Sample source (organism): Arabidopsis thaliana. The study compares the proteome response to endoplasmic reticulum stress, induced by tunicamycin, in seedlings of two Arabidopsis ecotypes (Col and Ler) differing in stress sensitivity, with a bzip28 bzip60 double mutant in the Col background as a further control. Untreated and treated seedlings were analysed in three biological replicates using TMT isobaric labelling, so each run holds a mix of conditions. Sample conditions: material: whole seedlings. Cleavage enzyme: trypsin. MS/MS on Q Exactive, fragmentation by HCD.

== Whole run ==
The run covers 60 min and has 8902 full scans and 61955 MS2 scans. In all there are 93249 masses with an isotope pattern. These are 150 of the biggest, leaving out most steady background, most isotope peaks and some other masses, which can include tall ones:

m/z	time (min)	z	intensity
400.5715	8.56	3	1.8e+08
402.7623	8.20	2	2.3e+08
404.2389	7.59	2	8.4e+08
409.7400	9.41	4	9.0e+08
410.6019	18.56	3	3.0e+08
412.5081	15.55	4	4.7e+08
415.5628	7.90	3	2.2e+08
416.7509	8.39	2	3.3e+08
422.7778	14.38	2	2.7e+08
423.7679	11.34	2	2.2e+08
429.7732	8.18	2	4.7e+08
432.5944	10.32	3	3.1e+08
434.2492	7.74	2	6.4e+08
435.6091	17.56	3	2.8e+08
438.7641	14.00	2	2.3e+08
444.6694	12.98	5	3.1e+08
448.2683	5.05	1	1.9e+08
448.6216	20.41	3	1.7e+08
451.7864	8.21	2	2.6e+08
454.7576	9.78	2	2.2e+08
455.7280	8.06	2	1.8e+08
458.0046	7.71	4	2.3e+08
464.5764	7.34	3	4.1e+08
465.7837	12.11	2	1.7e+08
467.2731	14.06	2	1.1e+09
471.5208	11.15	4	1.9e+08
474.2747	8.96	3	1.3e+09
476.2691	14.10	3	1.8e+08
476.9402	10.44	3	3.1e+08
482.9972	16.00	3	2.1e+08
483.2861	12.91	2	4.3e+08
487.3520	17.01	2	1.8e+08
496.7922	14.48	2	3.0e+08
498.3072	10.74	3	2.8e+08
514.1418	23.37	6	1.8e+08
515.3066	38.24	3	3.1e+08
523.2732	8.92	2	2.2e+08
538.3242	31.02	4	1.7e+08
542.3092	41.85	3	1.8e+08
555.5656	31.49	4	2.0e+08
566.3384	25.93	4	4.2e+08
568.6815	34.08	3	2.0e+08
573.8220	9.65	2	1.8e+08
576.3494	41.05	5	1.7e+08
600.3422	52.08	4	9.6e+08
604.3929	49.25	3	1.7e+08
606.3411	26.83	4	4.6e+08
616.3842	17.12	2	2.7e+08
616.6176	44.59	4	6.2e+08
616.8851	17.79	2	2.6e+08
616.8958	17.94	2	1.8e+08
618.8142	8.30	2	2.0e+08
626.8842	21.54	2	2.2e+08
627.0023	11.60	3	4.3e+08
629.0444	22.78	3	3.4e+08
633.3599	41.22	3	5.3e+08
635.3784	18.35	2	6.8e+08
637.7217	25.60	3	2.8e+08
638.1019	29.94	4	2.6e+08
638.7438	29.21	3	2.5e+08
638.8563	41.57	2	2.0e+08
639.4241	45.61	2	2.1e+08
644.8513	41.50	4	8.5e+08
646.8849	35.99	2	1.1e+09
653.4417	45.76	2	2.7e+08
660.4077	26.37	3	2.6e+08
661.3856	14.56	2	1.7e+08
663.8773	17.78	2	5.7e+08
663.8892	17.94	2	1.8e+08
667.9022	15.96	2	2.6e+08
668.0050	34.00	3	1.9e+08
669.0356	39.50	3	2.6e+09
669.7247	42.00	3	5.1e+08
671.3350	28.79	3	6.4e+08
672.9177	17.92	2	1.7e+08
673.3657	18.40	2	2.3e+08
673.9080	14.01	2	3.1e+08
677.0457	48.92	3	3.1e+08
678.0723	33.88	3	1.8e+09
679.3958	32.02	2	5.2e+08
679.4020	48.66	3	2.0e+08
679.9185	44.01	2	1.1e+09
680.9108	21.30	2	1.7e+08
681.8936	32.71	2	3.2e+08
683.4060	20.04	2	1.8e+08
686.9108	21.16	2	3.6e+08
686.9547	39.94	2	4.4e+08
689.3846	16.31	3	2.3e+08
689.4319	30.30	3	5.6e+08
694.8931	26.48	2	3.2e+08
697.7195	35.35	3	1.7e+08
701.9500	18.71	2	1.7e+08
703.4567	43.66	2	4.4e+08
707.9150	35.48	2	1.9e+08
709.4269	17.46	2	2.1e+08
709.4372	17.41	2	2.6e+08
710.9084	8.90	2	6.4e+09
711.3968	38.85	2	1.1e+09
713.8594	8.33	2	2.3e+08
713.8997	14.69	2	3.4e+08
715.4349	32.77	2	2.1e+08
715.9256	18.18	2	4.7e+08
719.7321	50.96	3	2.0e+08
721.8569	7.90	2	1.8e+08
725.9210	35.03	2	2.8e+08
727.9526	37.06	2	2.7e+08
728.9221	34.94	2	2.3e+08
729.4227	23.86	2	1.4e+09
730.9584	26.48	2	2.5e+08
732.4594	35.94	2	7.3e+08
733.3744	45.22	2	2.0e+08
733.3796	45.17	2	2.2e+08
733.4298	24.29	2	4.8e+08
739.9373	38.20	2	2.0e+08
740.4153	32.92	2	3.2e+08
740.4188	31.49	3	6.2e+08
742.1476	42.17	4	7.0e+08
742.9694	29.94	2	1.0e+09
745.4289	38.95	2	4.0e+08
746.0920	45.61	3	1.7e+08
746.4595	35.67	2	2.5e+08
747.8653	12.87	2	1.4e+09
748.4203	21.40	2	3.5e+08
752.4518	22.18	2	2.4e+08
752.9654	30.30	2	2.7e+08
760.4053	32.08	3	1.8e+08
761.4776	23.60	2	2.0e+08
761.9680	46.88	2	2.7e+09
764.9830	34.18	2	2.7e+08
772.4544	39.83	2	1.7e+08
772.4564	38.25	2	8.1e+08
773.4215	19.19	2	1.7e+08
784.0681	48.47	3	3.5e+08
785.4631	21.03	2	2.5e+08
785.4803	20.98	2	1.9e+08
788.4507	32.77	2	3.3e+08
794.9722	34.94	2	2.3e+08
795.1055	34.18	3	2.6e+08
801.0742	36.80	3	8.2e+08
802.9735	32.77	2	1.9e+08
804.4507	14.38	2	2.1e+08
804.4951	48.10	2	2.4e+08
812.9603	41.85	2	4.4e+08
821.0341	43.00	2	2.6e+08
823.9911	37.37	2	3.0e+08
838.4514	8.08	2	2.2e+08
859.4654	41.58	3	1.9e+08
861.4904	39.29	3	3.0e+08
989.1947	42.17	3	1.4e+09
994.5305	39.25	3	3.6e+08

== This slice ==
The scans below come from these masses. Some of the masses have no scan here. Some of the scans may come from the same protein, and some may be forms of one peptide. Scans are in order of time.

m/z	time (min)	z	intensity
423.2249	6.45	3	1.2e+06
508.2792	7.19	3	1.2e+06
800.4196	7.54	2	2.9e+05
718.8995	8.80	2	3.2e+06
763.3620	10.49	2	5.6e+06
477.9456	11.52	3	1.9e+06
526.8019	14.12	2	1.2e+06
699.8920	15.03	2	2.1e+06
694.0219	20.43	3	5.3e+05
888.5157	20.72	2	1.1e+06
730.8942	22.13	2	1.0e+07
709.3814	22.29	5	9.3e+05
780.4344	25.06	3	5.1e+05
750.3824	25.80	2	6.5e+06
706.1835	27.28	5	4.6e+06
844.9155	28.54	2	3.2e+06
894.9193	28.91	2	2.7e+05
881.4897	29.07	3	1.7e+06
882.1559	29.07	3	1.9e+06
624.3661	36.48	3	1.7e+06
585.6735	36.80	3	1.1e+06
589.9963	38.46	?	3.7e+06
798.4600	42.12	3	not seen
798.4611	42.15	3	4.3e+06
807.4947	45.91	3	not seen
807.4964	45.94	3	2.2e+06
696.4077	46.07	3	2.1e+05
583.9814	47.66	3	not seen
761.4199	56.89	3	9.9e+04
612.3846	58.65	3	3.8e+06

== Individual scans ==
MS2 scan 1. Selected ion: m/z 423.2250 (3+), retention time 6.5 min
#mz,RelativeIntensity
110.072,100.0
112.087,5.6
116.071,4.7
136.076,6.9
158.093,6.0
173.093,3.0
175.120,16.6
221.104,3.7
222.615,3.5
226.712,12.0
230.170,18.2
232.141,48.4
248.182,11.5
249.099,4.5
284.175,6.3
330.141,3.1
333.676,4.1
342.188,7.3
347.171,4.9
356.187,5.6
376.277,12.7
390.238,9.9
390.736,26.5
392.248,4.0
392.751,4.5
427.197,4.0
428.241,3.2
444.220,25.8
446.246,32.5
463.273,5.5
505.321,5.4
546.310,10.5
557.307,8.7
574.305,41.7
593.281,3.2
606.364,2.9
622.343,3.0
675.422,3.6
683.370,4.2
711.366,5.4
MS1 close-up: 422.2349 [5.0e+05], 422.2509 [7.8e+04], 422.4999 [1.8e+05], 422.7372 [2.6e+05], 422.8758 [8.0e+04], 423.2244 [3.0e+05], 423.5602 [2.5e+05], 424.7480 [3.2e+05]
Call: [TMT6plex]-TDQHLPDGR
Chance of being right: 0.90
Next best: none
Fragment assignments:
175.120: y1 +R
232.141: y2 +G
347.171: y3 +D
444.220: y4 +P
222.615: y4 2+
557.307: y5 +L
446.246: b2 +[TMT6plex]-TD
574.305: b3 +Q
711.366: b4 +H
356.187: b4 2+
158.093: y1-NH3
330.141: y3-NH3
427.197: y4-NH3
428.241: b2-H2O
546.310: a3
683.370: a4
110.072: Imm-H
112.087: Imm-R-NH3
230.170: intact tag

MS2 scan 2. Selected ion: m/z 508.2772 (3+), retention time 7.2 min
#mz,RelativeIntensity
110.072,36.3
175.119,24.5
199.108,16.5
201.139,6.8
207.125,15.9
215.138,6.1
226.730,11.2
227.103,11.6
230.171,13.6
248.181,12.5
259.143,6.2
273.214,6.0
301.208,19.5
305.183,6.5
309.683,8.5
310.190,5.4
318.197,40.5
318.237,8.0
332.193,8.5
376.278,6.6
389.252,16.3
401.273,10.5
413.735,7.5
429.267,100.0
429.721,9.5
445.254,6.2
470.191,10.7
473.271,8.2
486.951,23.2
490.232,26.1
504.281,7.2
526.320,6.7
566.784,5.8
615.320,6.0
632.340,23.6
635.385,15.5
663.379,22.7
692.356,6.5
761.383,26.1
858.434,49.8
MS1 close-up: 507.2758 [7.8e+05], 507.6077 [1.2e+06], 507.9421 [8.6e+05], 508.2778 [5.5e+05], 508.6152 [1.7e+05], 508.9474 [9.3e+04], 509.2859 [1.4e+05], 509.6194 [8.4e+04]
Call: [TMT6plex]-AQPHPEQDLTR via the M+2 peak
Chance of being right: 0.90
Next best: none
Fragment assignments:
175.119: y1 +R
389.252: y3 +LT
504.281: y4 +D
632.340: y5 +Q
761.383: y6 +E
858.434: y7 +P
429.721: y7 2+
301.208: b1 +[TMT6plex]-A
429.267: b2 +Q
526.320: b3 +P
663.379: b4 +H
332.193: b4 2+
566.784: b8 2+
259.143: y2-NH3
273.214: a1
401.273: a2
635.385: a4
199.108: internal PE-CO
215.138: internal LT
227.103: internal PE
470.191: internal PEQD
110.072: Imm-H
230.171: intact tag

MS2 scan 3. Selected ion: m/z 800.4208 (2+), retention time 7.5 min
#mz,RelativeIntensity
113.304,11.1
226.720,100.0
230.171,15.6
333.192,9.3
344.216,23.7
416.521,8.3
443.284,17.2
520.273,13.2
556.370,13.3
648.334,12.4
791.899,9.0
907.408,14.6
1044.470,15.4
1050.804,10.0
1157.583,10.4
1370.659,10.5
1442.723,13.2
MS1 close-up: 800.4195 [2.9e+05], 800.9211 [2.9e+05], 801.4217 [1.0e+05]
Call: [TMT6plex]-NVIHGSDSVESAR
Chance of being right: 0.90
Next best: none
Fragment assignments:
333.192: y3 +SAR
648.334: y6 +SVE
907.408: y9 +GSD
1044.470: y10 +H
344.216: b1 +[TMT6plex]-N
443.284: b2 +V
556.370: b3 +I
520.273: b8 2+
791.899: prec-NH3 2+
230.171: intact tag

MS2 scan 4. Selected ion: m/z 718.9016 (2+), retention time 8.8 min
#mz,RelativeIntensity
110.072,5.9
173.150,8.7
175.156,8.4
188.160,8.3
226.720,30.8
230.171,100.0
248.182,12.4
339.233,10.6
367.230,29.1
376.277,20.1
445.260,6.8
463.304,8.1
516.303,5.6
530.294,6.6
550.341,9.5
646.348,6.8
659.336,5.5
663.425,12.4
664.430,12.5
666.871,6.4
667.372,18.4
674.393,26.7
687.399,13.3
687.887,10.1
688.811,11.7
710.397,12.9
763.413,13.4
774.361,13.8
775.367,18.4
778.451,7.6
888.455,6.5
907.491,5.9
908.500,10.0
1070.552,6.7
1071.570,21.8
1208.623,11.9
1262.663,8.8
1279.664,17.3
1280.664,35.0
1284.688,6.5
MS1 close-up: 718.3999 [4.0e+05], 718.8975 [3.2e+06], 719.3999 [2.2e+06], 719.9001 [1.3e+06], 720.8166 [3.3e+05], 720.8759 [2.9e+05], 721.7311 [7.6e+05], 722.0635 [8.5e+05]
Call: [TMT6plex]-HYEDLSSK[TMT6plex]
Chance of being right: 0.99
Next best: none
Fragment assignments:
376.277: y1 +K[TMT6plex]
463.304: y2 +S
550.341: y3 +S
663.425: y4 +L
778.451: y5 +D
907.491: y6 +E
1070.552: y7 +Y
367.230: b1 +[TMT6plex]-H
530.294: b2 +Y
659.336: b3 +E
774.361: b4 +D
339.233: a1
110.072: Imm-H
230.171: intact tag

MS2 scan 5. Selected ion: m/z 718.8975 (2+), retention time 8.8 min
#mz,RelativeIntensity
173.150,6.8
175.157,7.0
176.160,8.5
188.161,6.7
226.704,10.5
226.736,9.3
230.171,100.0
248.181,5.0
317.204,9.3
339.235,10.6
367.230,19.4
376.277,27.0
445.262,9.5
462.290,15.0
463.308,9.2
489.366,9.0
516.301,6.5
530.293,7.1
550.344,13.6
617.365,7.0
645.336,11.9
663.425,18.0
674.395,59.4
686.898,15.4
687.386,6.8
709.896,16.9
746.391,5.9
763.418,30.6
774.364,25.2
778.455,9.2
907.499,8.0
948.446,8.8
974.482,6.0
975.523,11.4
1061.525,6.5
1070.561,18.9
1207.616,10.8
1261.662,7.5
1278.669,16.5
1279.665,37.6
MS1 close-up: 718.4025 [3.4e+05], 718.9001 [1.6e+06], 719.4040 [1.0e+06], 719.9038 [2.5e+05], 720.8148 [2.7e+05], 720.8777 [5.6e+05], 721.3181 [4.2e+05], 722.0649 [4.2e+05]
The same precursor as scan 4 and at about the same time. Shared peaks include that scan's b4, y1, y2, y3, y4, y5, y6 and y7.
Call: [TMT6plex]-HYEDLSSK[TMT6plex]
Chance of being right: 0.99
Next best: none
Fragment assignments:
376.277: y1 +K[TMT6plex]
463.308: y2 +S
550.344: y3 +S
663.425: y4 +L
778.455: y5 +D
907.499: y6 +E
1070.561: y7 +Y
367.230: b1 +[TMT6plex]-H
530.293: b2 +Y
774.364: b4 +ED
974.482: b6 +LS
1061.525: b7 +S
339.235: a1
709.896: prec-H2O 2+
230.171: intact tag

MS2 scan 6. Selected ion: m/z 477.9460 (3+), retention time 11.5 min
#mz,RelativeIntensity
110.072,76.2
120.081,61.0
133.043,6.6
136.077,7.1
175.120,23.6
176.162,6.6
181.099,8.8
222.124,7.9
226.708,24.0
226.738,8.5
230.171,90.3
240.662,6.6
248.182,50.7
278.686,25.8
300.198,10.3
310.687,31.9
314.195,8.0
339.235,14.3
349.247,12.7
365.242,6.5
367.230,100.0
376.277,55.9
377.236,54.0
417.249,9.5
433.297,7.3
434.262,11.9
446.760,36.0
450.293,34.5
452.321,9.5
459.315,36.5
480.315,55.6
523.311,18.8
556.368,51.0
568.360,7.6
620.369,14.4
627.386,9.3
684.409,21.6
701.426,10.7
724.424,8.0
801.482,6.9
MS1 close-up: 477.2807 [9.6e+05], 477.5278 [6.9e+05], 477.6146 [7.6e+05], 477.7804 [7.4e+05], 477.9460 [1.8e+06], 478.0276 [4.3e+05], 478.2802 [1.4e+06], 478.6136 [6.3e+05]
Call: [TMT6plex]-HIFGQPM[Oxidation]K[TMT6plex]
Chance of being right: 0.90
Next best: none
Fragment assignments:
376.277: y1 +K[TMT6plex]
523.311: y2 +M[Oxidation]
620.369: y3 +P
310.687: y3 2+
367.230: b1 +[TMT6plex]-H
480.315: b2 +I
240.662: b2 2+
627.386: b3 +F
314.195: b3 2+
684.409: b4 +G
459.315: y2-CH4SO
556.368: y3-CH4SO
278.686: y3-CH4SO 2+
339.235: a1
452.321: a2
110.072: Imm-H
120.081: Imm-F
230.171: intact tag

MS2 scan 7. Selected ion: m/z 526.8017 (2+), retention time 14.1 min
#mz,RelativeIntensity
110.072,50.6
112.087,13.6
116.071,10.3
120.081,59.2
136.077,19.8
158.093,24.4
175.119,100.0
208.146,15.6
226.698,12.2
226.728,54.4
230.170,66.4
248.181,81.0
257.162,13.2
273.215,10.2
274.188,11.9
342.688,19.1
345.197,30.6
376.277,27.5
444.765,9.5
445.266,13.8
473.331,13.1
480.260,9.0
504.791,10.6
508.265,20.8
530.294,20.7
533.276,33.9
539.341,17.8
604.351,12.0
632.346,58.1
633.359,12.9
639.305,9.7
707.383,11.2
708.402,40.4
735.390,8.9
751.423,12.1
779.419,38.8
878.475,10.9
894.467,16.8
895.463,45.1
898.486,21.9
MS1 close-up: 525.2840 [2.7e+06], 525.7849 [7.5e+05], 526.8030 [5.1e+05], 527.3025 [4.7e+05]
Call: [TMT6plex]-DTSVFVR
Chance of being right: 0.90
Next best: none
Fragment assignments:
175.119: y1 +R
274.188: y2 +V
708.402: y6
345.197: b1 +[TMT6plex]-D
533.276: b3 +TS
632.346: b4 +V
779.419: b5 +F
878.475: b6 +V
158.093: y1-NH3
257.162: y2-NH3
604.351: a4
751.423: a5
112.087: Imm-R-NH3
120.081: Imm-F
230.170: intact tag
633.359: b4 isotope

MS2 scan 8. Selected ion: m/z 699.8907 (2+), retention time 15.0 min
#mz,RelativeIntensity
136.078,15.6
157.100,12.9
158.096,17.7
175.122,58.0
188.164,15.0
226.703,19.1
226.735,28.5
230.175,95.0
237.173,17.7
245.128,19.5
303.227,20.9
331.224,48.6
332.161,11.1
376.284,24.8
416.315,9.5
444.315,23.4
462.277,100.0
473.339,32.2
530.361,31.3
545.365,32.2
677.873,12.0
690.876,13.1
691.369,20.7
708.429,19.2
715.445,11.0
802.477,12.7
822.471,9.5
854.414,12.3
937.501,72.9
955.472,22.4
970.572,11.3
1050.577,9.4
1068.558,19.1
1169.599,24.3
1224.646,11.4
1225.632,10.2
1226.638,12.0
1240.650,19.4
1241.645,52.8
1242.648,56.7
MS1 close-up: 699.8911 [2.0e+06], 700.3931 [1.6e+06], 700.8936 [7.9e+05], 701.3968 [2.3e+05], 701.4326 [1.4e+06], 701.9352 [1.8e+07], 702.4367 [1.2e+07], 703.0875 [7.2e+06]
Call: [TMT6plex]-TITYNDLSSR
Chance of being right: 0.99
Next best: none
Fragment assignments:
175.122: y1 +R
462.277: y4 +LSS
854.414: y7 +YND
955.472: y8 +T
1068.558: y9 +I
331.224: b1 +[TMT6plex]-T
444.315: b2 +I
545.365: b3 +T
708.429: b4 +Y
822.471: b5 +N
937.501: b6 +D
1050.577: b7 +L
1224.646: b9 +SS
158.096: y1-NH3
245.128: y2-NH3
332.161: y3-NH3
303.227: a1
416.315: a2
690.876: prec-H2O 2+
691.369: prec-NH3 2+
136.078: Imm-Y
230.175: intact tag
1225.632: b9 isotope
1226.638: b9 2nd isotope

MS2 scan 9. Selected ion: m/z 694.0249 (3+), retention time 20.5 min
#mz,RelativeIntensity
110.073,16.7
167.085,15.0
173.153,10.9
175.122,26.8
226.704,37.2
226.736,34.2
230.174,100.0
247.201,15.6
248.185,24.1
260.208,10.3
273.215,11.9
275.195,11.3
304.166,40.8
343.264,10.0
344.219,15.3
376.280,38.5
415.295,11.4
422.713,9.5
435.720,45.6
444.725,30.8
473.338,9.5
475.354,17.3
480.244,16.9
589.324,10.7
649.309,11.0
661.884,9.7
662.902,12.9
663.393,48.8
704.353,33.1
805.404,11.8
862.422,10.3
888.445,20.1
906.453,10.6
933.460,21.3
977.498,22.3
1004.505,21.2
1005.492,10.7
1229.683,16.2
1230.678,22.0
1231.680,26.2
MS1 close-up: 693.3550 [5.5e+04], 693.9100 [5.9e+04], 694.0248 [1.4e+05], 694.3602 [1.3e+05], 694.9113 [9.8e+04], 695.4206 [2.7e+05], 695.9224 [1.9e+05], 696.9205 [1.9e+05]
Call: [TMT6plex]-GTNSDTTAVAANVVMDER
Chance of being right: 0.99
Next best: none
Fragment assignments:
175.122: y1 +R
304.166: y2 +E
649.309: y5 +VMD
862.422: y7 +NV
933.460: y8 +A
1004.505: y9 +A
589.324: b4
704.353: b5 +D
805.404: b6 +T
906.453: b7 +T
977.498: b8 +A
422.713: y7-H2O 2+
888.445: b7-H2O
230.174: intact tag
1005.492: y9 isotope

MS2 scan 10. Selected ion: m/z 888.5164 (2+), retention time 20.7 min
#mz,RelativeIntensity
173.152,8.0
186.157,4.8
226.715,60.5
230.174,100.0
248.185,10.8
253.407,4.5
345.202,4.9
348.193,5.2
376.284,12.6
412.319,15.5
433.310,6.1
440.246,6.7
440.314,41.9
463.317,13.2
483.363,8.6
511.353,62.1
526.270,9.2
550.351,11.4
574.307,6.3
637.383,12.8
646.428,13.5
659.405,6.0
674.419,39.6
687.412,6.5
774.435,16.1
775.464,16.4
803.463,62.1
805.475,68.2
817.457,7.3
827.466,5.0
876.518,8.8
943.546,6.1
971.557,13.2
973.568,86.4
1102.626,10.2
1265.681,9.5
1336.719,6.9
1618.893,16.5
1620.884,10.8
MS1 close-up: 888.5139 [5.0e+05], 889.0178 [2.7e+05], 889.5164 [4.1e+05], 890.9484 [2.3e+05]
Call: [TMT6plex]-PLAYEPAPASSSK[TMT6plex]
Chance of being right: 0.99
Next best: none
Fragment assignments:
376.284: y1 +K[TMT6plex]
463.317: y2 +S
550.351: y3 +S
637.383: y4 +S
805.475: y6 +PA
876.518: y7 +A
973.568: y8 +P
1265.681: y10 +YE
1336.719: y11 +A
440.314: b2 +[TMT6plex]-PL
511.353: b3 +A
674.419: b4 +Y
803.463: b5 +E
971.557: b7 +PA
412.319: a2
483.363: a3
646.428: a4
775.464: a5
348.193: internal LAY
230.174: intact tag

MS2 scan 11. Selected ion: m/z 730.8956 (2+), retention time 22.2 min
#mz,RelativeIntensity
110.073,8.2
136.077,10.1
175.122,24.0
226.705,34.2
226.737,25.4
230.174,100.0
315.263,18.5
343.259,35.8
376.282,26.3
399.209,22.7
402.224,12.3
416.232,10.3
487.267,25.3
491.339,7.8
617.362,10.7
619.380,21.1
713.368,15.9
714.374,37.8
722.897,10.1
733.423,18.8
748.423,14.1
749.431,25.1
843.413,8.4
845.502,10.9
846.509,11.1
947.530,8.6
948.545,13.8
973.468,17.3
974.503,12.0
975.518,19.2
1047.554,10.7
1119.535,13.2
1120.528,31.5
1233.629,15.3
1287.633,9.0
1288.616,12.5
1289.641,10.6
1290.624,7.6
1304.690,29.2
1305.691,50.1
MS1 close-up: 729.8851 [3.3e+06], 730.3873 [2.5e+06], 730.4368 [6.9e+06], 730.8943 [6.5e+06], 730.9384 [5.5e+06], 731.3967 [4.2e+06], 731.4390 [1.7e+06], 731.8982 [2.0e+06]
Call: [TMT6plex]-LFEEPEAPGSR
Chance of being right: 0.99
Next best: none
Fragment assignments:
175.122: y1 +R
416.232: y4 +PGS
487.267: y5 +A
713.368: y7 +PE
343.259: b1 +[TMT6plex]-L
619.380: b3 +FE
748.423: b4 +E
974.503: b6 +PE
399.209: y4-NH3
315.263: a1
230.174: intact tag

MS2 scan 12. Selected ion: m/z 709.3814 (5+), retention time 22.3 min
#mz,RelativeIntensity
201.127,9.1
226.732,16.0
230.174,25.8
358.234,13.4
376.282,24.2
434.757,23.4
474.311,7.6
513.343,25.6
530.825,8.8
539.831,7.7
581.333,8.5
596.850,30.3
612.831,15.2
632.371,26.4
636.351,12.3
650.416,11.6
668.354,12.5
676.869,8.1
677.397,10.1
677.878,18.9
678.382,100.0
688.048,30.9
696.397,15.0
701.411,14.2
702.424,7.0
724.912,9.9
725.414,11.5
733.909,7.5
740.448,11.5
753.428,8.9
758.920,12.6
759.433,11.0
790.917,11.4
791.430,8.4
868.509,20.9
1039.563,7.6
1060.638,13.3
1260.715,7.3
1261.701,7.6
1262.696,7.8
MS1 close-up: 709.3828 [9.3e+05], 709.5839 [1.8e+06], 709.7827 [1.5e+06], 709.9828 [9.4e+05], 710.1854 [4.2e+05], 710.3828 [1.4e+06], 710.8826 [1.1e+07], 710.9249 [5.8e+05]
Call: [TMT6plex]-IM[Oxidation]IHQPLGGAQGGQTDIDIQANEM[Oxidation]LHHK[TMT6plex]
Chance of being right: 0.98
Next best: none
Fragment assignments:
376.282: y1 +K[TMT6plex]
513.343: y2 +H
650.416: y3 +H
1039.563: y6 +EM[Oxidation]L
612.831: y8 2+ +AN
676.869: y9 2+ +Q
790.917: y11 2+ +DI
740.448: b4
868.509: b5 +Q
434.757: b5 2+
539.831: b7 2+ +PL
596.850: b9 2+ +GG
632.371: b10 2+ +A
696.397: b11 2+ +Q
724.912: b12 2+ +G
753.428: b13 2+ +G
668.354: y9-NH3 2+
758.920: y11-CH4SO 2+
1060.638: b7-H2O
530.825: b7-H2O 2+
230.174: intact tag
725.414: b12 2+ isotope
759.433: y11-CH4SO 2+ isotope
791.430: y11 2+ isotope

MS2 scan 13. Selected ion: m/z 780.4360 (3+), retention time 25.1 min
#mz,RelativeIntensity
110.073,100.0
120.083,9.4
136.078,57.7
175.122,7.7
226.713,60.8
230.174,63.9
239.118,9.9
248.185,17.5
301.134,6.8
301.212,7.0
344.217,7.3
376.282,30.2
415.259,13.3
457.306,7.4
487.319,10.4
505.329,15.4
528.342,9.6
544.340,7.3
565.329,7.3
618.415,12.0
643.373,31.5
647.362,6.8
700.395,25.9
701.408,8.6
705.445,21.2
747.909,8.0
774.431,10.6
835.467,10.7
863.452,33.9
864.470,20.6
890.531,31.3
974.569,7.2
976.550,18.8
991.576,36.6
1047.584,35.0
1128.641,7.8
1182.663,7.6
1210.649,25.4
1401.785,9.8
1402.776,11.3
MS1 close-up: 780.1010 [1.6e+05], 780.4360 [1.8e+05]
Call: [TMT6plex]-ANLN[Deamidated]GYLAYHTGQSLEK[TMT6plex] via the M+1 peak
Chance of being right: 0.90
Next best: none
Fragment assignments:
376.282: y1 +K[TMT6plex]
505.329: y2 +E
618.415: y3 +L
705.445: y4 +S
890.531: y6 +GQ
991.576: y7 +T
1128.641: y8 +H
301.212: b1 +[TMT6plex]-A
415.259: b2 +N
528.342: b3 +L
643.373: b4 +N[Deamidated]
700.395: b5 +G
863.452: b6 +Y
976.550: b7 +L
1047.584: b8 +A
1210.649: b9 +Y
487.319: y2-H2O
344.217: y4-H2O 2+
835.467: a6
1182.663: a9
774.431: prec-NH3 3+
239.118: internal HT
301.134: internal YH
110.073: Imm-H
136.078: Imm-Y
230.174: intact tag
701.408: b5 isotope

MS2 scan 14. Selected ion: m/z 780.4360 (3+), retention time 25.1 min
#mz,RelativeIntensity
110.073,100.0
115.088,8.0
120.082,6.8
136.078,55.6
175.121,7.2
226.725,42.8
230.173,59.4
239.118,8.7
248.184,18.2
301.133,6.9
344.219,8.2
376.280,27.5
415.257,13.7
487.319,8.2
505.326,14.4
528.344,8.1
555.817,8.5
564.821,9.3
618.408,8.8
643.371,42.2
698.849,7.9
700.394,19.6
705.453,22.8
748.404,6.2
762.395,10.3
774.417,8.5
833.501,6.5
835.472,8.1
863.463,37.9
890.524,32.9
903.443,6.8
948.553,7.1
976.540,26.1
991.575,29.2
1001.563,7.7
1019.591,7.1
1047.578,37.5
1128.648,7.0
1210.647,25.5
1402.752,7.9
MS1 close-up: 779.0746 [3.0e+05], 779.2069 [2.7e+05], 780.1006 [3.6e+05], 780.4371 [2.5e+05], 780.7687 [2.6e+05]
Call: [TMT6plex]-ANLN[Deamidated]GYLAYHTGQSLEK[TMT6plex] via the M+1 peak
Chance of being right: 0.90
Next best: none
Fragment assignments:
376.280: y1 +K[TMT6plex]
505.326: y2 +E
618.408: y3 +L
705.453: y4 +S
833.501: y5 +Q
890.524: y6 +G
991.575: y7 +T
1128.648: y8 +H
564.821: y8 2+
415.257: b2 +[TMT6plex]-AN
528.344: b3 +L
643.371: b4 +N[Deamidated]
700.394: b5 +G
863.463: b6 +Y
976.540: b7 +L
1047.578: b8 +A
1210.647: b9 +Y
487.319: y2-H2O
344.219: y4-H2O 2+
555.817: y8-H2O 2+
835.472: a6
948.553: a7
1019.591: a8
774.417: prec-NH3 3+
239.118: internal HT
301.133: internal YH
110.073: Imm-H
136.078: Imm-Y
230.173: intact tag

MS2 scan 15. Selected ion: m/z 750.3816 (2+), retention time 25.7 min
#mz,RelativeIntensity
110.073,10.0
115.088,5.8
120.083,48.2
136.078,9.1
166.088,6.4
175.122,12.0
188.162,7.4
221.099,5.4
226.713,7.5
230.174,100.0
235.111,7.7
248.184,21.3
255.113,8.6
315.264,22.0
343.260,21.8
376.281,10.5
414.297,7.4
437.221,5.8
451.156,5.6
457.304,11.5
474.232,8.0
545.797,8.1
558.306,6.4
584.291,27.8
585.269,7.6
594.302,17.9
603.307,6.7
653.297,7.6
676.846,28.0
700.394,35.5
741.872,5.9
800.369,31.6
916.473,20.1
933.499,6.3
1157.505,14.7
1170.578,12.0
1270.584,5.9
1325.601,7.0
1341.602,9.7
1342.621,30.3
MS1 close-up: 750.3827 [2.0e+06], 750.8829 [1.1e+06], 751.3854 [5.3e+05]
Call: [TMT6plex]-INQDTDRDFF
Chance of being right: 0.99
Next best: none
Fragment assignments:
166.088: y1 +F
584.291: y4 +RDF
800.369: y6 +TD
1157.505: y9 +NQD
343.260: b1 +[TMT6plex]-I
457.304: b2 +N
700.394: b4 +QD
916.473: b6 +TD
594.302: b8 2+ +RD
1170.578: b8-NH3
315.264: a1
741.872: prec-NH3 2+
120.083: Imm-F
230.174: intact tag

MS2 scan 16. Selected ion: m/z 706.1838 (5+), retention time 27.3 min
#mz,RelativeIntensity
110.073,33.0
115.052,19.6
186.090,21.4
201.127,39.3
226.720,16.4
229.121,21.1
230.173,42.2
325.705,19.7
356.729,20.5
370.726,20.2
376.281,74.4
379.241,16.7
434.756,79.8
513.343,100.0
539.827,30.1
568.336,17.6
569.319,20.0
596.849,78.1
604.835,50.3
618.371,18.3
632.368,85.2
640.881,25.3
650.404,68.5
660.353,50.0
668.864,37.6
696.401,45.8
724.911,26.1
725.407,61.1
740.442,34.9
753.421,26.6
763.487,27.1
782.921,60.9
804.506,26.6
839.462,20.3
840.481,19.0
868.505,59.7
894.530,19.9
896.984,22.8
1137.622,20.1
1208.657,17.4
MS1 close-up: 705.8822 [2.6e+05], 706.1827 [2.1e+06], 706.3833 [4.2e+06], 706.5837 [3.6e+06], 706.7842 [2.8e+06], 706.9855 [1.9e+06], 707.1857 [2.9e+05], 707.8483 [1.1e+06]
Relative to scan 12, the neutral mass is about 15.99 Da lighter. Shared peaks include that scan's b9 2+, b10 2+, b11 2+, b12 2+, b13 2+, y1, y2 and y3. Shifted by that mass, divided by the ion's charge: scan 12's y8 2+ to 604.835, y9 2+ to 668.864, y11 2+ to 782.921.
Call: [TMT6plex]-IM[Oxidation]IHQPLGGAQGGQTDIDIQANEMLHHK[TMT6plex]
Chance of being right: 0.99
Next best: none
Fragment assignments:
376.281: y1 +K[TMT6plex]
513.343: y2 +H
650.404: y3 +H
325.705: y3 2+
763.487: y4 +L
894.530: y5 +M
1137.622: y7 +NE
569.319: y7 2+
1208.657: y8 +A
604.835: y8 2+
668.864: y9 2+ +Q
725.407: y10 2+ +I
782.921: y11 2+ +D
839.462: y12 2+ +I
896.984: y13 2+ +D
740.442: b4
370.726: b4 2+
868.505: b5 +Q
434.756: b5 2+
539.827: b7 2+ +PL
568.336: b8 2+ +G
596.849: b9 2+ +G
632.368: b10 2+ +A
696.401: b11 2+ +Q
724.911: b12 2+ +G
753.421: b13 2+ +G
660.353: y9-NH3 2+
804.506: b5-CH4SO
115.052: internal GG
186.090: internal QG
201.127: internal DI-CO
229.121: internal DI
110.073: Imm-H
230.173: intact tag

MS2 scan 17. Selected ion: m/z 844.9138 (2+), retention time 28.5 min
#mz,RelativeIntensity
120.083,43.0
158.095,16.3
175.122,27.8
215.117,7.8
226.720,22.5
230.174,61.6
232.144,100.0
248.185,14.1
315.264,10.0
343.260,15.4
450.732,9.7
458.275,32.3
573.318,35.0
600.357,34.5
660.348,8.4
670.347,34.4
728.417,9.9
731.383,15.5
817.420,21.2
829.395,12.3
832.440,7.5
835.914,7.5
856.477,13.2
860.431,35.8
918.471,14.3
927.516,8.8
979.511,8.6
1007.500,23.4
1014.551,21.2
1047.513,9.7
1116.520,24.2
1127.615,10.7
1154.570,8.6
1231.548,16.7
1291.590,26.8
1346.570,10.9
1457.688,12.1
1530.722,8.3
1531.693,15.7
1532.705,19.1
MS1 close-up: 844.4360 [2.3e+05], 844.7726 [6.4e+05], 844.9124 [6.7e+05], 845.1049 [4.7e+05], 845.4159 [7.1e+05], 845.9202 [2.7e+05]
Call: [TMT6plex]-LDDSAEFFTSDGR
Chance of being right: 0.99
Next best: none
Fragment assignments:
175.122: y1 +R
232.144: y2 +G
829.395: y7
1116.520: y10 +SAE
1231.548: y11 +D
1346.570: y12 +D
343.260: b1 +[TMT6plex]-L
573.318: b3 +DD
660.348: b4 +S
731.383: b5 +A
860.431: b6 +E
1007.500: b7 +F
1154.570: b8 +F
1457.688: b11 +TSD
158.095: y1-NH3
215.117: y2-NH3
315.264: a1
832.440: a6
979.511: a7
835.914: prec-H2O 2+
120.083: Imm-F
230.174: intact tag

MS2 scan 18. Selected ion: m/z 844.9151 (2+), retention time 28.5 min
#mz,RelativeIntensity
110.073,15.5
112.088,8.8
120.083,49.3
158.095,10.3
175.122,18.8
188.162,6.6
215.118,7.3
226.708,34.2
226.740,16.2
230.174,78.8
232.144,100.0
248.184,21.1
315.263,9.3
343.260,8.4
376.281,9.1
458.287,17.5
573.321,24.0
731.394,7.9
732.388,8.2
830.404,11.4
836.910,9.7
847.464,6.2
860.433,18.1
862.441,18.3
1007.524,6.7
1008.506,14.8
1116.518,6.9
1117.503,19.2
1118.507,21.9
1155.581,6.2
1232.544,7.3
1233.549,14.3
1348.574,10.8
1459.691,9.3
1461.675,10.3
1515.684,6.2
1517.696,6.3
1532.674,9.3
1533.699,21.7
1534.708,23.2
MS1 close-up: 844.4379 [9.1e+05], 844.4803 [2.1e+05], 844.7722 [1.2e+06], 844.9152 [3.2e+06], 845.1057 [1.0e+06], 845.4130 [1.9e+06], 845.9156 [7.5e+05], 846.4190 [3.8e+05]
Same precursor as scan 17 and at about the same time. Shared peaks include scan 17's b1, b3, b5, b6, y1, y2 and y10.
Call: [TMT6plex]-LDDSAEFFTSDGR
Chance of being right: 0.99
Next best: none
Fragment assignments:
175.122: y1 +R
232.144: y2 +G
1116.518: y10
343.260: b1 +[TMT6plex]-L
458.287: b2 +D
573.321: b3 +D
731.394: b5 +SA
860.433: b6 +E
1007.524: b7 +F
158.095: y1-NH3
215.118: y2-NH3
315.263: a1
112.088: Imm-R-NH3
120.083: Imm-F
230.174: intact tag

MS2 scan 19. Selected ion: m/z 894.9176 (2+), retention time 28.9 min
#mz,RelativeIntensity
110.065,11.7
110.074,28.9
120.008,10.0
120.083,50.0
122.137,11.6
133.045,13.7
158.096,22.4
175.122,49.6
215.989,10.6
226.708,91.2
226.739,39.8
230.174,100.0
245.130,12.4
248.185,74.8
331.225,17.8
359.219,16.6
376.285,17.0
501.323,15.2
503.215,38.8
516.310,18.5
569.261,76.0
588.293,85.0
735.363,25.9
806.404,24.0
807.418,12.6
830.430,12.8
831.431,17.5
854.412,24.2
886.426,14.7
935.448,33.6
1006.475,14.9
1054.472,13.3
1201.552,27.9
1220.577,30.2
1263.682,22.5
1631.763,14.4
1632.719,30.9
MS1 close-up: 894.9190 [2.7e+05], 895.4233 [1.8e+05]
Call: [TMT6plex]-ENDFAEAVDC[Carbamidomethyl]FSR
Chance of being right: 0.99
Next best: none
Fragment assignments:
175.122: y1 +R
569.261: y4 +C[Carbamidomethyl]FS
1054.472: y9
1201.552: y10 +F
359.219: b1 +[TMT6plex]-E
588.293: b3 +ND
735.363: b4 +F
806.404: b5 +A
935.448: b6 +E
1006.475: b7 +A
1220.577: b9 +VD
158.096: y1-NH3
245.130: y2-NH3
331.225: a1
120.083: Imm-F
133.045: Imm-C(cam)
230.174: intact tag
807.418: b5 isotope

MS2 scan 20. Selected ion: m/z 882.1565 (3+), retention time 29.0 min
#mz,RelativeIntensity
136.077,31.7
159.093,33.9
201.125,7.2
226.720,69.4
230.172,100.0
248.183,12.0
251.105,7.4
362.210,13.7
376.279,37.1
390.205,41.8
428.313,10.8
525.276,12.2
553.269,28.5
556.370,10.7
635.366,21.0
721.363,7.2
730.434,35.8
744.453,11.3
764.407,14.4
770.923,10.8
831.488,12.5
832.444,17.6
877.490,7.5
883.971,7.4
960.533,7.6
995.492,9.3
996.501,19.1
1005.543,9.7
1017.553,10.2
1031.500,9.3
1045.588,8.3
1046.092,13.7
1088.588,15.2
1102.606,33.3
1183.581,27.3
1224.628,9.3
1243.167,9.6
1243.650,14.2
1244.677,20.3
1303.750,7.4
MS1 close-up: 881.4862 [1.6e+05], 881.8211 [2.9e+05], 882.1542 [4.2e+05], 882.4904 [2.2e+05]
Call: [TMT6plex]-C[Carbamidomethyl]YPASFIDK[TMT6plex]PQLESGDK[TMT6plex] via the M+2 peak
Chance of being right: 0.99
Next best: none
Fragment assignments:
376.279: y1 +K[TMT6plex]
635.366: y4 +SGD
764.407: y5 +E
877.490: y6 +L
1005.543: y7 +Q
1102.606: y8 +P
730.434: y9 2+ +K[TMT6plex]
1045.588: y15 2+
390.205: b1 +[TMT6plex]-C[Carbamidomethyl]
553.269: b2 +Y
721.363: b4 +PA
1183.581: b8
770.923: b9 2+ +K[TMT6plex]
362.210: a1
525.276: a2
136.077: Imm-Y
230.172: intact tag
1046.092: y15 2+ isotope

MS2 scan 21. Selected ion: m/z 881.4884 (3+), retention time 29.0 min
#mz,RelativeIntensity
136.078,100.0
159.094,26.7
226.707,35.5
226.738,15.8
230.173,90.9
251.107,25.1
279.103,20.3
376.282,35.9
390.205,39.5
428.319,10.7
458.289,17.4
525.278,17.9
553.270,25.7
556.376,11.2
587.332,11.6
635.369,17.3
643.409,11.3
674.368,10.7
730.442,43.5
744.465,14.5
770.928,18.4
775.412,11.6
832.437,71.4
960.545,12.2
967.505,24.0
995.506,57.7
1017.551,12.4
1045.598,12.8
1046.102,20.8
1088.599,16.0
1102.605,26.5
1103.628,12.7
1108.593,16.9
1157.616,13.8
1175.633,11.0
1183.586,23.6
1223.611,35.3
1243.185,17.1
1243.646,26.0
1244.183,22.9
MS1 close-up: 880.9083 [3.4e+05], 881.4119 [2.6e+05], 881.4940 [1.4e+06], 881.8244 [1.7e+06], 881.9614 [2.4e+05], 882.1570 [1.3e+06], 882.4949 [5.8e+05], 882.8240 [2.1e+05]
Call: [TMT6plex]-C[Carbamidomethyl]YPASFIDK[TMT6plex]PQLESGDK[TMT6plex]
Chance of being right: 0.90
Next best: none
Fragment assignments:
376.282: y1 +K[TMT6plex]
635.369: y4 +SGD
1102.605: y8
730.442: y9 2+ +K[TMT6plex]
1045.598: y15 2+
390.205: b1 +[TMT6plex]-C[Carbamidomethyl]
553.270: b2 +Y
1183.586: b8
770.928: b9 2+ +K[TMT6plex]
525.278: a2
136.078: Imm-Y
230.173: intact tag
1046.102: y15 2+ isotope

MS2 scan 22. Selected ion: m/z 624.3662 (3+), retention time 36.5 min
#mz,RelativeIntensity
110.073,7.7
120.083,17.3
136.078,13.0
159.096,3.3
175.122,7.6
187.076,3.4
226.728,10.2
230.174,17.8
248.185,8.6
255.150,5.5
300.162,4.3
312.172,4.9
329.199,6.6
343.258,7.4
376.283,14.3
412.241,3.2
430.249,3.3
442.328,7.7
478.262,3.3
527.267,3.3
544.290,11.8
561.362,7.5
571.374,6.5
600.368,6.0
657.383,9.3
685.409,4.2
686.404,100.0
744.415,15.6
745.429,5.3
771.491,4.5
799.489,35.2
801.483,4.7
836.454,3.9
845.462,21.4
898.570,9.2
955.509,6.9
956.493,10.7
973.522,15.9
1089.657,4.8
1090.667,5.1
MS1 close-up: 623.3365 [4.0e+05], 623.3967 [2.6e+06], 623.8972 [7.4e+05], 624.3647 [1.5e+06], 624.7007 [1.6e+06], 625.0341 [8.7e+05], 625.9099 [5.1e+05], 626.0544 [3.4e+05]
Call: [TMT6plex]-LVEDIVQTSINTGPR
Chance of being right: 0.99
Next best: none
Fragment assignments:
175.122: y1 +R
329.199: y3 +GP
430.249: y4 +T
544.290: y5 +N
657.383: y6 +I
744.415: y7 +S
845.462: y8 +T
973.522: y9 +Q
343.258: b1 +[TMT6plex]-L
442.328: b2 +V
571.374: b3 +E
686.404: b4 +D
799.489: b5 +I
898.570: b6 +V
255.150: y2-NH3
312.172: y3-NH3
412.241: y4-H2O
527.267: y5-NH3
955.509: y9-H2O
956.493: y9-NH3
478.262: y9-H2O 2+
771.491: a5
230.174: intact tag
745.429: y7 isotope

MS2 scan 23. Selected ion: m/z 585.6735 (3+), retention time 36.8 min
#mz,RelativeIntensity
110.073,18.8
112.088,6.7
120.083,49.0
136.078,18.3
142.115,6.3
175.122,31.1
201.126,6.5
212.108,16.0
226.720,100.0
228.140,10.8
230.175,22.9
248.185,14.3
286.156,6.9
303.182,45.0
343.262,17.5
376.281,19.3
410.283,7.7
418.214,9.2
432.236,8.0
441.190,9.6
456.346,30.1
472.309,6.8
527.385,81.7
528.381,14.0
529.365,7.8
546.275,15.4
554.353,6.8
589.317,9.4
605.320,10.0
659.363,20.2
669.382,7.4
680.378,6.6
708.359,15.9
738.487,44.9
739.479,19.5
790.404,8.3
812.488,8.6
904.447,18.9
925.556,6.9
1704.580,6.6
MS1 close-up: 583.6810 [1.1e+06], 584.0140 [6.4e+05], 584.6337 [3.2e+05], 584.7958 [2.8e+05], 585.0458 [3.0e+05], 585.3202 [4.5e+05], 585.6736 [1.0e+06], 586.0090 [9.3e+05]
Call: [TMT6plex]-LLAPNLNMLQDQR
Chance of being right: 0.99
Next best: none
Fragment assignments:
175.122: y1 +R
303.182: y2 +Q
418.214: y3 +D
546.275: y4 +Q
659.363: y5 +L
790.404: y6 +M
904.447: y7 +N
343.262: b1 +[TMT6plex]-L
456.346: b2 +L
527.385: b3 +A
738.487: b5 +PN
286.156: y2-NH3
212.108: internal PN
228.140: internal NL
112.088: Imm-R-NH3
230.175: intact tag
528.381: b3 isotope
739.479: b5 isotope

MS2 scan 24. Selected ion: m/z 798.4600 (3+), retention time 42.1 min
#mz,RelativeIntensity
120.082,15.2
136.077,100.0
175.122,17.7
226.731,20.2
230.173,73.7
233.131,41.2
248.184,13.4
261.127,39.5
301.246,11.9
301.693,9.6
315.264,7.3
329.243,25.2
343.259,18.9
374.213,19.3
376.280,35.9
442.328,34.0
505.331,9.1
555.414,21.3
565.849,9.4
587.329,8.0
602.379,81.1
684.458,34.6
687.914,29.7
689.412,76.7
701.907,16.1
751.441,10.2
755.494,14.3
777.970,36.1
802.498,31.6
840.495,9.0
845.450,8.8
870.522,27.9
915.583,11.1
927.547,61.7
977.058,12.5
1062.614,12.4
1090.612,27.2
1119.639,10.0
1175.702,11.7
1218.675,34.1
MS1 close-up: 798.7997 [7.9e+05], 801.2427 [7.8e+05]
Call: [TMT6plex]-IVLEADGYQPYLISPEK[TMT6plex]
Chance of being right: 0.99
Next best: none
Fragment assignments:
376.280: y1 +K[TMT6plex]
602.379: y3 +PE
301.693: y3 2+
689.412: y4 +S
802.498: y5 +I
915.583: y6 +L
1175.702: y8 +PY
343.259: b1 +[TMT6plex]-I
442.328: b2 +V
555.414: b3 +L
684.458: b4 +E
755.494: b5 +A
870.522: b6 +D
927.547: b7 +G
1090.612: b8 +Y
1218.675: b9 +Q
315.264: a1
1062.614: a8
233.131: internal PY-CO
261.127: internal PY
374.213: internal PYL
136.077: Imm-Y
230.173: intact tag

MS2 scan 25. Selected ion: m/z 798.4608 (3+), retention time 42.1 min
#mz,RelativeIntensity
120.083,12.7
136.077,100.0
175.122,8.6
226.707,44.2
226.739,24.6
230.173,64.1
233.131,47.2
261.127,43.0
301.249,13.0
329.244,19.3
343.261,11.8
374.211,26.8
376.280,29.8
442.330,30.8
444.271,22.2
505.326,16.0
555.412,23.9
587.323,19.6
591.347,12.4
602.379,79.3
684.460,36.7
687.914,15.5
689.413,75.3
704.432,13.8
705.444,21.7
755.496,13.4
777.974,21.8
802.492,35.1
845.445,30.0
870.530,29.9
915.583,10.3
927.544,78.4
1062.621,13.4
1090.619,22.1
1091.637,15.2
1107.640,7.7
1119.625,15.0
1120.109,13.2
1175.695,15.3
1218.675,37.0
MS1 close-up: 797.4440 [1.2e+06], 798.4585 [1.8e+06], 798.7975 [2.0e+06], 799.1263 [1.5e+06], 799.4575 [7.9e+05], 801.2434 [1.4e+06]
Same precursor as scan 24 and at about the same time. The peaks in common include scan 24's b8, b9, y1, y3, y4, y5, y6 and y8.
Call: [TMT6plex]-IVLEADGYQPYLISPEK[TMT6plex]
Chance of being right: 0.99
Next best: none
Fragment assignments:
376.280: y1 +K[TMT6plex]
505.326: y2 +E
602.379: y3 +P
689.413: y4 +S
802.492: y5 +I
915.583: y6 +L
1175.695: y8 +PY
343.261: b1 +[TMT6plex]-I
442.330: b2 +V
555.412: b3 +L
684.460: b4 +E
755.496: b5 +A
870.530: b6 +D
927.544: b7 +G
1090.619: b8 +Y
1218.675: b9 +Q
1062.621: a8
233.131: internal PY-CO
261.127: internal PY
374.211: internal PYL
136.077: Imm-Y
230.173: intact tag
1091.637: b8 isotope

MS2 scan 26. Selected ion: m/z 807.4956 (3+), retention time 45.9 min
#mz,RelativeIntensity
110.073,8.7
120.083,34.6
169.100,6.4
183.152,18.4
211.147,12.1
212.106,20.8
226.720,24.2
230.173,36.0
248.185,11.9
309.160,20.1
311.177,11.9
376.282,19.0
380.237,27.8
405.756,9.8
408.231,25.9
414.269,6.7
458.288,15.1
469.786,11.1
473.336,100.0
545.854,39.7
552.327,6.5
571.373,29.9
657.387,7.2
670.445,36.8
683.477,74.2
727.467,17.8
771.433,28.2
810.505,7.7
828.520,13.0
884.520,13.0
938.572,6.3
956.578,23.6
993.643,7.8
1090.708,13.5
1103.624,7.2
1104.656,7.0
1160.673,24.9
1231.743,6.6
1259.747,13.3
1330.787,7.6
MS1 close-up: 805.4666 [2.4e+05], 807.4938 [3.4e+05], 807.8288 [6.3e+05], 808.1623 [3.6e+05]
Call: [TMT6plex]-VELVGTQFGVAPPNVPLPK[TMT6plex]
Chance of being right: 0.99
Next best: none
Fragment assignments:
376.282: y1 +K[TMT6plex]
473.336: y2 +P
683.477: y4 +PL
993.643: y7 +PNV
1090.708: y8 +P
545.854: y8 2+
458.288: b2 +[TMT6plex]-VE
571.373: b3 +L
670.445: b4 +V
727.467: b5 +G
828.520: b6 +T
956.578: b7 +Q
1160.673: b9 +FG
1259.747: b10 +V
1330.787: b11 +A
810.505: b6-H2O
938.572: b7-H2O
1231.743: a10
169.100: internal AP
183.152: internal PL-CO
211.147: internal PL
212.106: internal PN
309.160: internal PPN
311.177: internal PNV
408.231: internal PPNV
120.083: Imm-F
230.173: intact tag

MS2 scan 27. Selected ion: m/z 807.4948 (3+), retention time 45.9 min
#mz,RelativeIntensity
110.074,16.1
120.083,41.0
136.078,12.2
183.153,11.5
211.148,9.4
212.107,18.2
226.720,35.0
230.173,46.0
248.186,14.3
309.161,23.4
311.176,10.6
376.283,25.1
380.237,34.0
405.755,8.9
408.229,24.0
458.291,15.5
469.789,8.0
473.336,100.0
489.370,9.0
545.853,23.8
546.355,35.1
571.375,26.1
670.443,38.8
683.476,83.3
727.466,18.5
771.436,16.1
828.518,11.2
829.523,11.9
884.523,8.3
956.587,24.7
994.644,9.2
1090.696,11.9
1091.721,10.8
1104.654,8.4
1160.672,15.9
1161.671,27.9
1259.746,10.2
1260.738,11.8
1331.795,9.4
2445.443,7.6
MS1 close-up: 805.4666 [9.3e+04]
The same precursor as scan 26 and at about the same time. The peaks in common include that scan's b7, b9, b10, y1, y2, y4, y8 and y8 2+.
Call: [TMT6plex]-VELVGTQFGVAPPNVPLPK[TMT6plex]
Chance of being right: 0.99
Next best: none
Fragment assignments:
376.283: y1 +K[TMT6plex]
473.336: y2 +P
683.476: y4 +PL
1090.696: y8
545.853: y8 2+
458.291: b2 +[TMT6plex]-VE
571.375: b3 +L
670.443: b4 +V
727.466: b5 +G
828.518: b6 +T
956.587: b7 +Q
1160.672: b9 +FG
1259.746: b10 +V
183.153: internal PL-CO
211.148: internal PL
212.107: internal PN
309.161: internal PPN
311.176: internal PNV
408.229: internal PPNV
120.083: Imm-F
230.173: intact tag
829.523: b6 isotope
1260.738: b10 isotope

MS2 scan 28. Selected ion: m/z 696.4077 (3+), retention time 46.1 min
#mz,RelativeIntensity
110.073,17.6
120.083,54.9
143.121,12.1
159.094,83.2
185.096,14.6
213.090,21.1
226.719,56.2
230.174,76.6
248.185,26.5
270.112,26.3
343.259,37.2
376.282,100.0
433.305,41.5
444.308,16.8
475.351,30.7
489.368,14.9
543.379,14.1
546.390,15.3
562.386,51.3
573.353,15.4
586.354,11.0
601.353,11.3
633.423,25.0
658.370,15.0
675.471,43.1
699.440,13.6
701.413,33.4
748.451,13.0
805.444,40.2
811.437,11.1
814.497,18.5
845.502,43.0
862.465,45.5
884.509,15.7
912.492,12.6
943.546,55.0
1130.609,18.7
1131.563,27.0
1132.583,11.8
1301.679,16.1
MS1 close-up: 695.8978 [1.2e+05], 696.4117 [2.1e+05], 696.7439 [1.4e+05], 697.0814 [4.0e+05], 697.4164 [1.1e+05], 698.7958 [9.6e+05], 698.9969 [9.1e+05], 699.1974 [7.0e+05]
Call: [TMT6plex]-LTEQLEWLPDSLGK[TMT6plex]
Chance of being right: 0.99
Next best: none
Fragment assignments:
376.282: y1 +K[TMT6plex]
433.305: y2 +G
546.390: y3 +L
633.423: y4 +S
748.451: y5 +D
845.502: y6 +P
343.259: b1 +[TMT6plex]-L
444.308: b2 +T
573.353: b3 +E
701.413: b4 +Q
814.497: b5 +L
943.546: b6 +E
185.096: internal PD-CO
213.090: internal PD
159.094: Imm-W
230.174: intact tag

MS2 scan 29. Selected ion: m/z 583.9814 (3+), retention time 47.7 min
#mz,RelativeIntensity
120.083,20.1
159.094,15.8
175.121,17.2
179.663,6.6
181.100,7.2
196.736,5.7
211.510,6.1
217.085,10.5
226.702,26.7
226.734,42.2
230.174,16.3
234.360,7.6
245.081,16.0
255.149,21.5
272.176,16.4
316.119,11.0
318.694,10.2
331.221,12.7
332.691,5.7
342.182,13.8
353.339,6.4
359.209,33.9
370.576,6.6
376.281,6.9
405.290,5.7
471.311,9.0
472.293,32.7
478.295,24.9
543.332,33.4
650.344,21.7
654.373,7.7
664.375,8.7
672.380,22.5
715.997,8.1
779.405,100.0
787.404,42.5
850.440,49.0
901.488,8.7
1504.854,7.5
Call: [TMT6plex]-TFWDALDEAISPR
Chance of being right: 0.99
Next best: none
Fragment assignments:
175.121: y1 +R
272.176: y2 +P
359.209: y3 +S
472.293: y4 +I
543.332: y5 +A
672.380: y6 +E
787.404: y7 +D
331.221: b1 +[TMT6plex]-T
478.295: b2 +F
664.375: b3 +W
779.405: b4 +D
850.440: b5 +A
255.149: y2-NH3
342.182: y3-NH3
654.373: y6-H2O
217.085: internal DE-CO
245.081: internal DE
316.119: internal DEA
120.083: Imm-F
159.094: Imm-W
230.174: intact tag

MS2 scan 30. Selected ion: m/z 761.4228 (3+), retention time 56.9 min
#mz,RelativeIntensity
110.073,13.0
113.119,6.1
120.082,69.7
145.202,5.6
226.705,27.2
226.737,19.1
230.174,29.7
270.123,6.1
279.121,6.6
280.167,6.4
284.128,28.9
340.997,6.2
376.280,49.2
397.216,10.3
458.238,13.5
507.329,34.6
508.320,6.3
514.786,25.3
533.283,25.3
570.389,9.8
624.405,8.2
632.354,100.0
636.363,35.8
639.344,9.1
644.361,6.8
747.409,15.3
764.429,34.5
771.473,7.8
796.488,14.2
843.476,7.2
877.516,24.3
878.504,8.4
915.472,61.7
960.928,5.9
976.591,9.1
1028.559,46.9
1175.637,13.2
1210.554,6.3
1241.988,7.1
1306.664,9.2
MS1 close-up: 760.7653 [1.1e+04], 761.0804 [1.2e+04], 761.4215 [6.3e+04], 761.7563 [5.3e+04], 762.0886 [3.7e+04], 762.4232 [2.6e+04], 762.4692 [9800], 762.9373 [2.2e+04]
Call: [TMT6plex]-SSEVPGELFMVLQEMK[TMT6plex]
Chance of being right: 0.99
Next best: none
Fragment assignments:
376.280: y1 +K[TMT6plex]
507.329: y2 +M
636.363: y3 +E
764.429: y4 +Q
877.516: y5 +L
976.591: y6 +V
533.283: b3 +[TMT6plex]-SSE
632.354: b4 +V
915.472: b7 +PGE
1028.559: b8 +L
1175.637: b9 +F
1306.664: b10 +M
747.409: y4-NH3
279.121: internal FM
284.128: internal PGE
397.216: internal PGEL
120.082: Imm-F
230.174: intact tag

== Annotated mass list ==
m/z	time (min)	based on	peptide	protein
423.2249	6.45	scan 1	[TMT6plex]-TDQHLPDGR	SBE2.1
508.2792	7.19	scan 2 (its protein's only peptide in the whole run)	[TMT6plex]-AQPHPEQDLTR via the M+2 peak	UGT71D1 (rests on one peptide)
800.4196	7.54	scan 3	[TMT6plex]-NVIHGSDSVESAR	NDK1
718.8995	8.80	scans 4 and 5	[TMT6plex]-HYEDLSSK[TMT6plex]	NDK1
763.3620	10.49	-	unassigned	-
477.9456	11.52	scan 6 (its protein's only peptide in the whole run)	[TMT6plex]-HIFGQPM[Oxidation]K[TMT6plex]	UBP1A (rests on one peptide)
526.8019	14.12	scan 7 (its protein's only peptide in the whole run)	[TMT6plex]-DTSVFVR	UGT71D1 (rests on one peptide)
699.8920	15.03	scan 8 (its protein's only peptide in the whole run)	[TMT6plex]-TITYNDLSSR	DHS2 (rests on one peptide)
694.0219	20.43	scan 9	[TMT6plex]-GTNSDTTAVAANVVMDER	At5g05200
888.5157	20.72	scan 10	[TMT6plex]-PLAYEPAPASSSK[TMT6plex]	hypothetical protein (A0A5S9WZU6)
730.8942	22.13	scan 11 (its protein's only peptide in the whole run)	[TMT6plex]-LFEEPEAPGSR	PP2AB2 (rests on one peptide)
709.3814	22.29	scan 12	[TMT6plex]-IM[Oxidation]IHQPLGGAQGGQTDIDIQANEM[Oxidation]LHHK[TMT6plex]	CLPP5
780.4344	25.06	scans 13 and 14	[TMT6plex]-ANLN[Deamidated]GYLAYHTGQSLEK[TMT6plex] via the M+1 peak	CLPP5
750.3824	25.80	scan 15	[TMT6plex]-INQDTDRDFF	CLPP5
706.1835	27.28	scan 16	[TMT6plex]-IM[Oxidation]IHQPLGGAQGGQTDIDIQANEMLHHK[TMT6plex]	CLPP5
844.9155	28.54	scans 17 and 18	[TMT6plex]-LDDSAEFFTSDGR	SBE2.1
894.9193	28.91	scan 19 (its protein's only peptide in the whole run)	[TMT6plex]-ENDFAEAVDC[Carbamidomethyl]FSR	Tetratricopeptide SHNi-TPR domain-containing protein (A0A654FW96) (rests on one peptide)
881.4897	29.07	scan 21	[TMT6plex]-C[Carbamidomethyl]YPASFIDK[TMT6plex]PQLESGDK[TMT6plex]	hypothetical protein (A0A5S9WZU6)
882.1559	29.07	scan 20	[TMT6plex]-C[Carbamidomethyl]YPASFIDK[TMT6plex]PQLESGDK[TMT6plex] via the M+2 peak	hypothetical protein (A0A5S9WZU6)
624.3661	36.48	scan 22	[TMT6plex]-LVEDIVQTSINTGPR	At5g05200
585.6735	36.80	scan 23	[TMT6plex]-LLAPNLNMLQDQR	At5g05200
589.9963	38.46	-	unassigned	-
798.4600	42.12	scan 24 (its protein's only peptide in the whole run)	[TMT6plex]-IVLEADGYQPYLISPEK[TMT6plex]	DRP2B (rests on one peptide)
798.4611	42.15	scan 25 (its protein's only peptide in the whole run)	[TMT6plex]-IVLEADGYQPYLISPEK[TMT6plex]	DRP2B (rests on one peptide)
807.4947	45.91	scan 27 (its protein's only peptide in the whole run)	[TMT6plex]-VELVGTQFGVAPPNVPLPK[TMT6plex]	COBL7 (rests on one peptide)
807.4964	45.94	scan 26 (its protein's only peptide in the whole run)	[TMT6plex]-VELVGTQFGVAPPNVPLPK[TMT6plex]	COBL7 (rests on one peptide)
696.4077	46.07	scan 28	[TMT6plex]-LTEQLEWLPDSLGK[TMT6plex]	PIRL4
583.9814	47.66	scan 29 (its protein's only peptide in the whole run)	[TMT6plex]-TFWDALDEAISPR	FAP3 (rests on one peptide)
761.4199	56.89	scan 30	[TMT6plex]-SSEVPGELFMVLQEMK[TMT6plex]	PIRL4
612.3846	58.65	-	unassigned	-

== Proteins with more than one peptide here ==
- Scans 1, 17 and 18: 2 peptides of 1,4-alpha-glucan-branching enzyme 2-1, chloroplastic/amyloplastic (SBE2.1, O23647). These scans cover residues 682-690 and 802-814 of its 858 residues.
- Scans 2 and 7: 2 peptides of UDP-glycosyltransferase 71D1 (UGT71D1, O82383). These scans cover residues 163-169 and 251-261 of its 467 residues.
- Scans 3, 4 and 5: 2 peptides of Nucleoside diphosphate kinase 1 (NDK1, P39207). These scans cover residues 48-55 and 112-124 of its 149 residues.
- Scans 9, 22 and 23: 3 peptides of Uncharacterized aarF domain-containing protein kinase At5g05200, chloroplastic (At5g05200, Q9ASX5). These scans cover residues 68-82, 454-471 and 511-523 of its 540 residues.
- Scans 10, 20 and 21: 2 peptides of hypothetical protein (At2g21270, A0A5S9WZU6). These scans cover residues 19-35 and 230-242 of its 319 residues.
- Scans 12, 13, 14, 15 and 16: 3 peptides of ATP-dependent Clp protease proteolytic subunit 5, chloroplastic (CLPP5, Q9S834). These scans cover residues 215-269 of its 298 residues.
- Scans 28 and 30: 2 peptides of Plant intracellular Ras-group-related LRR protein 4 (PIRL4, Q9SVW8). These scans cover residues 63-78 and 231-244 of its 549 residues.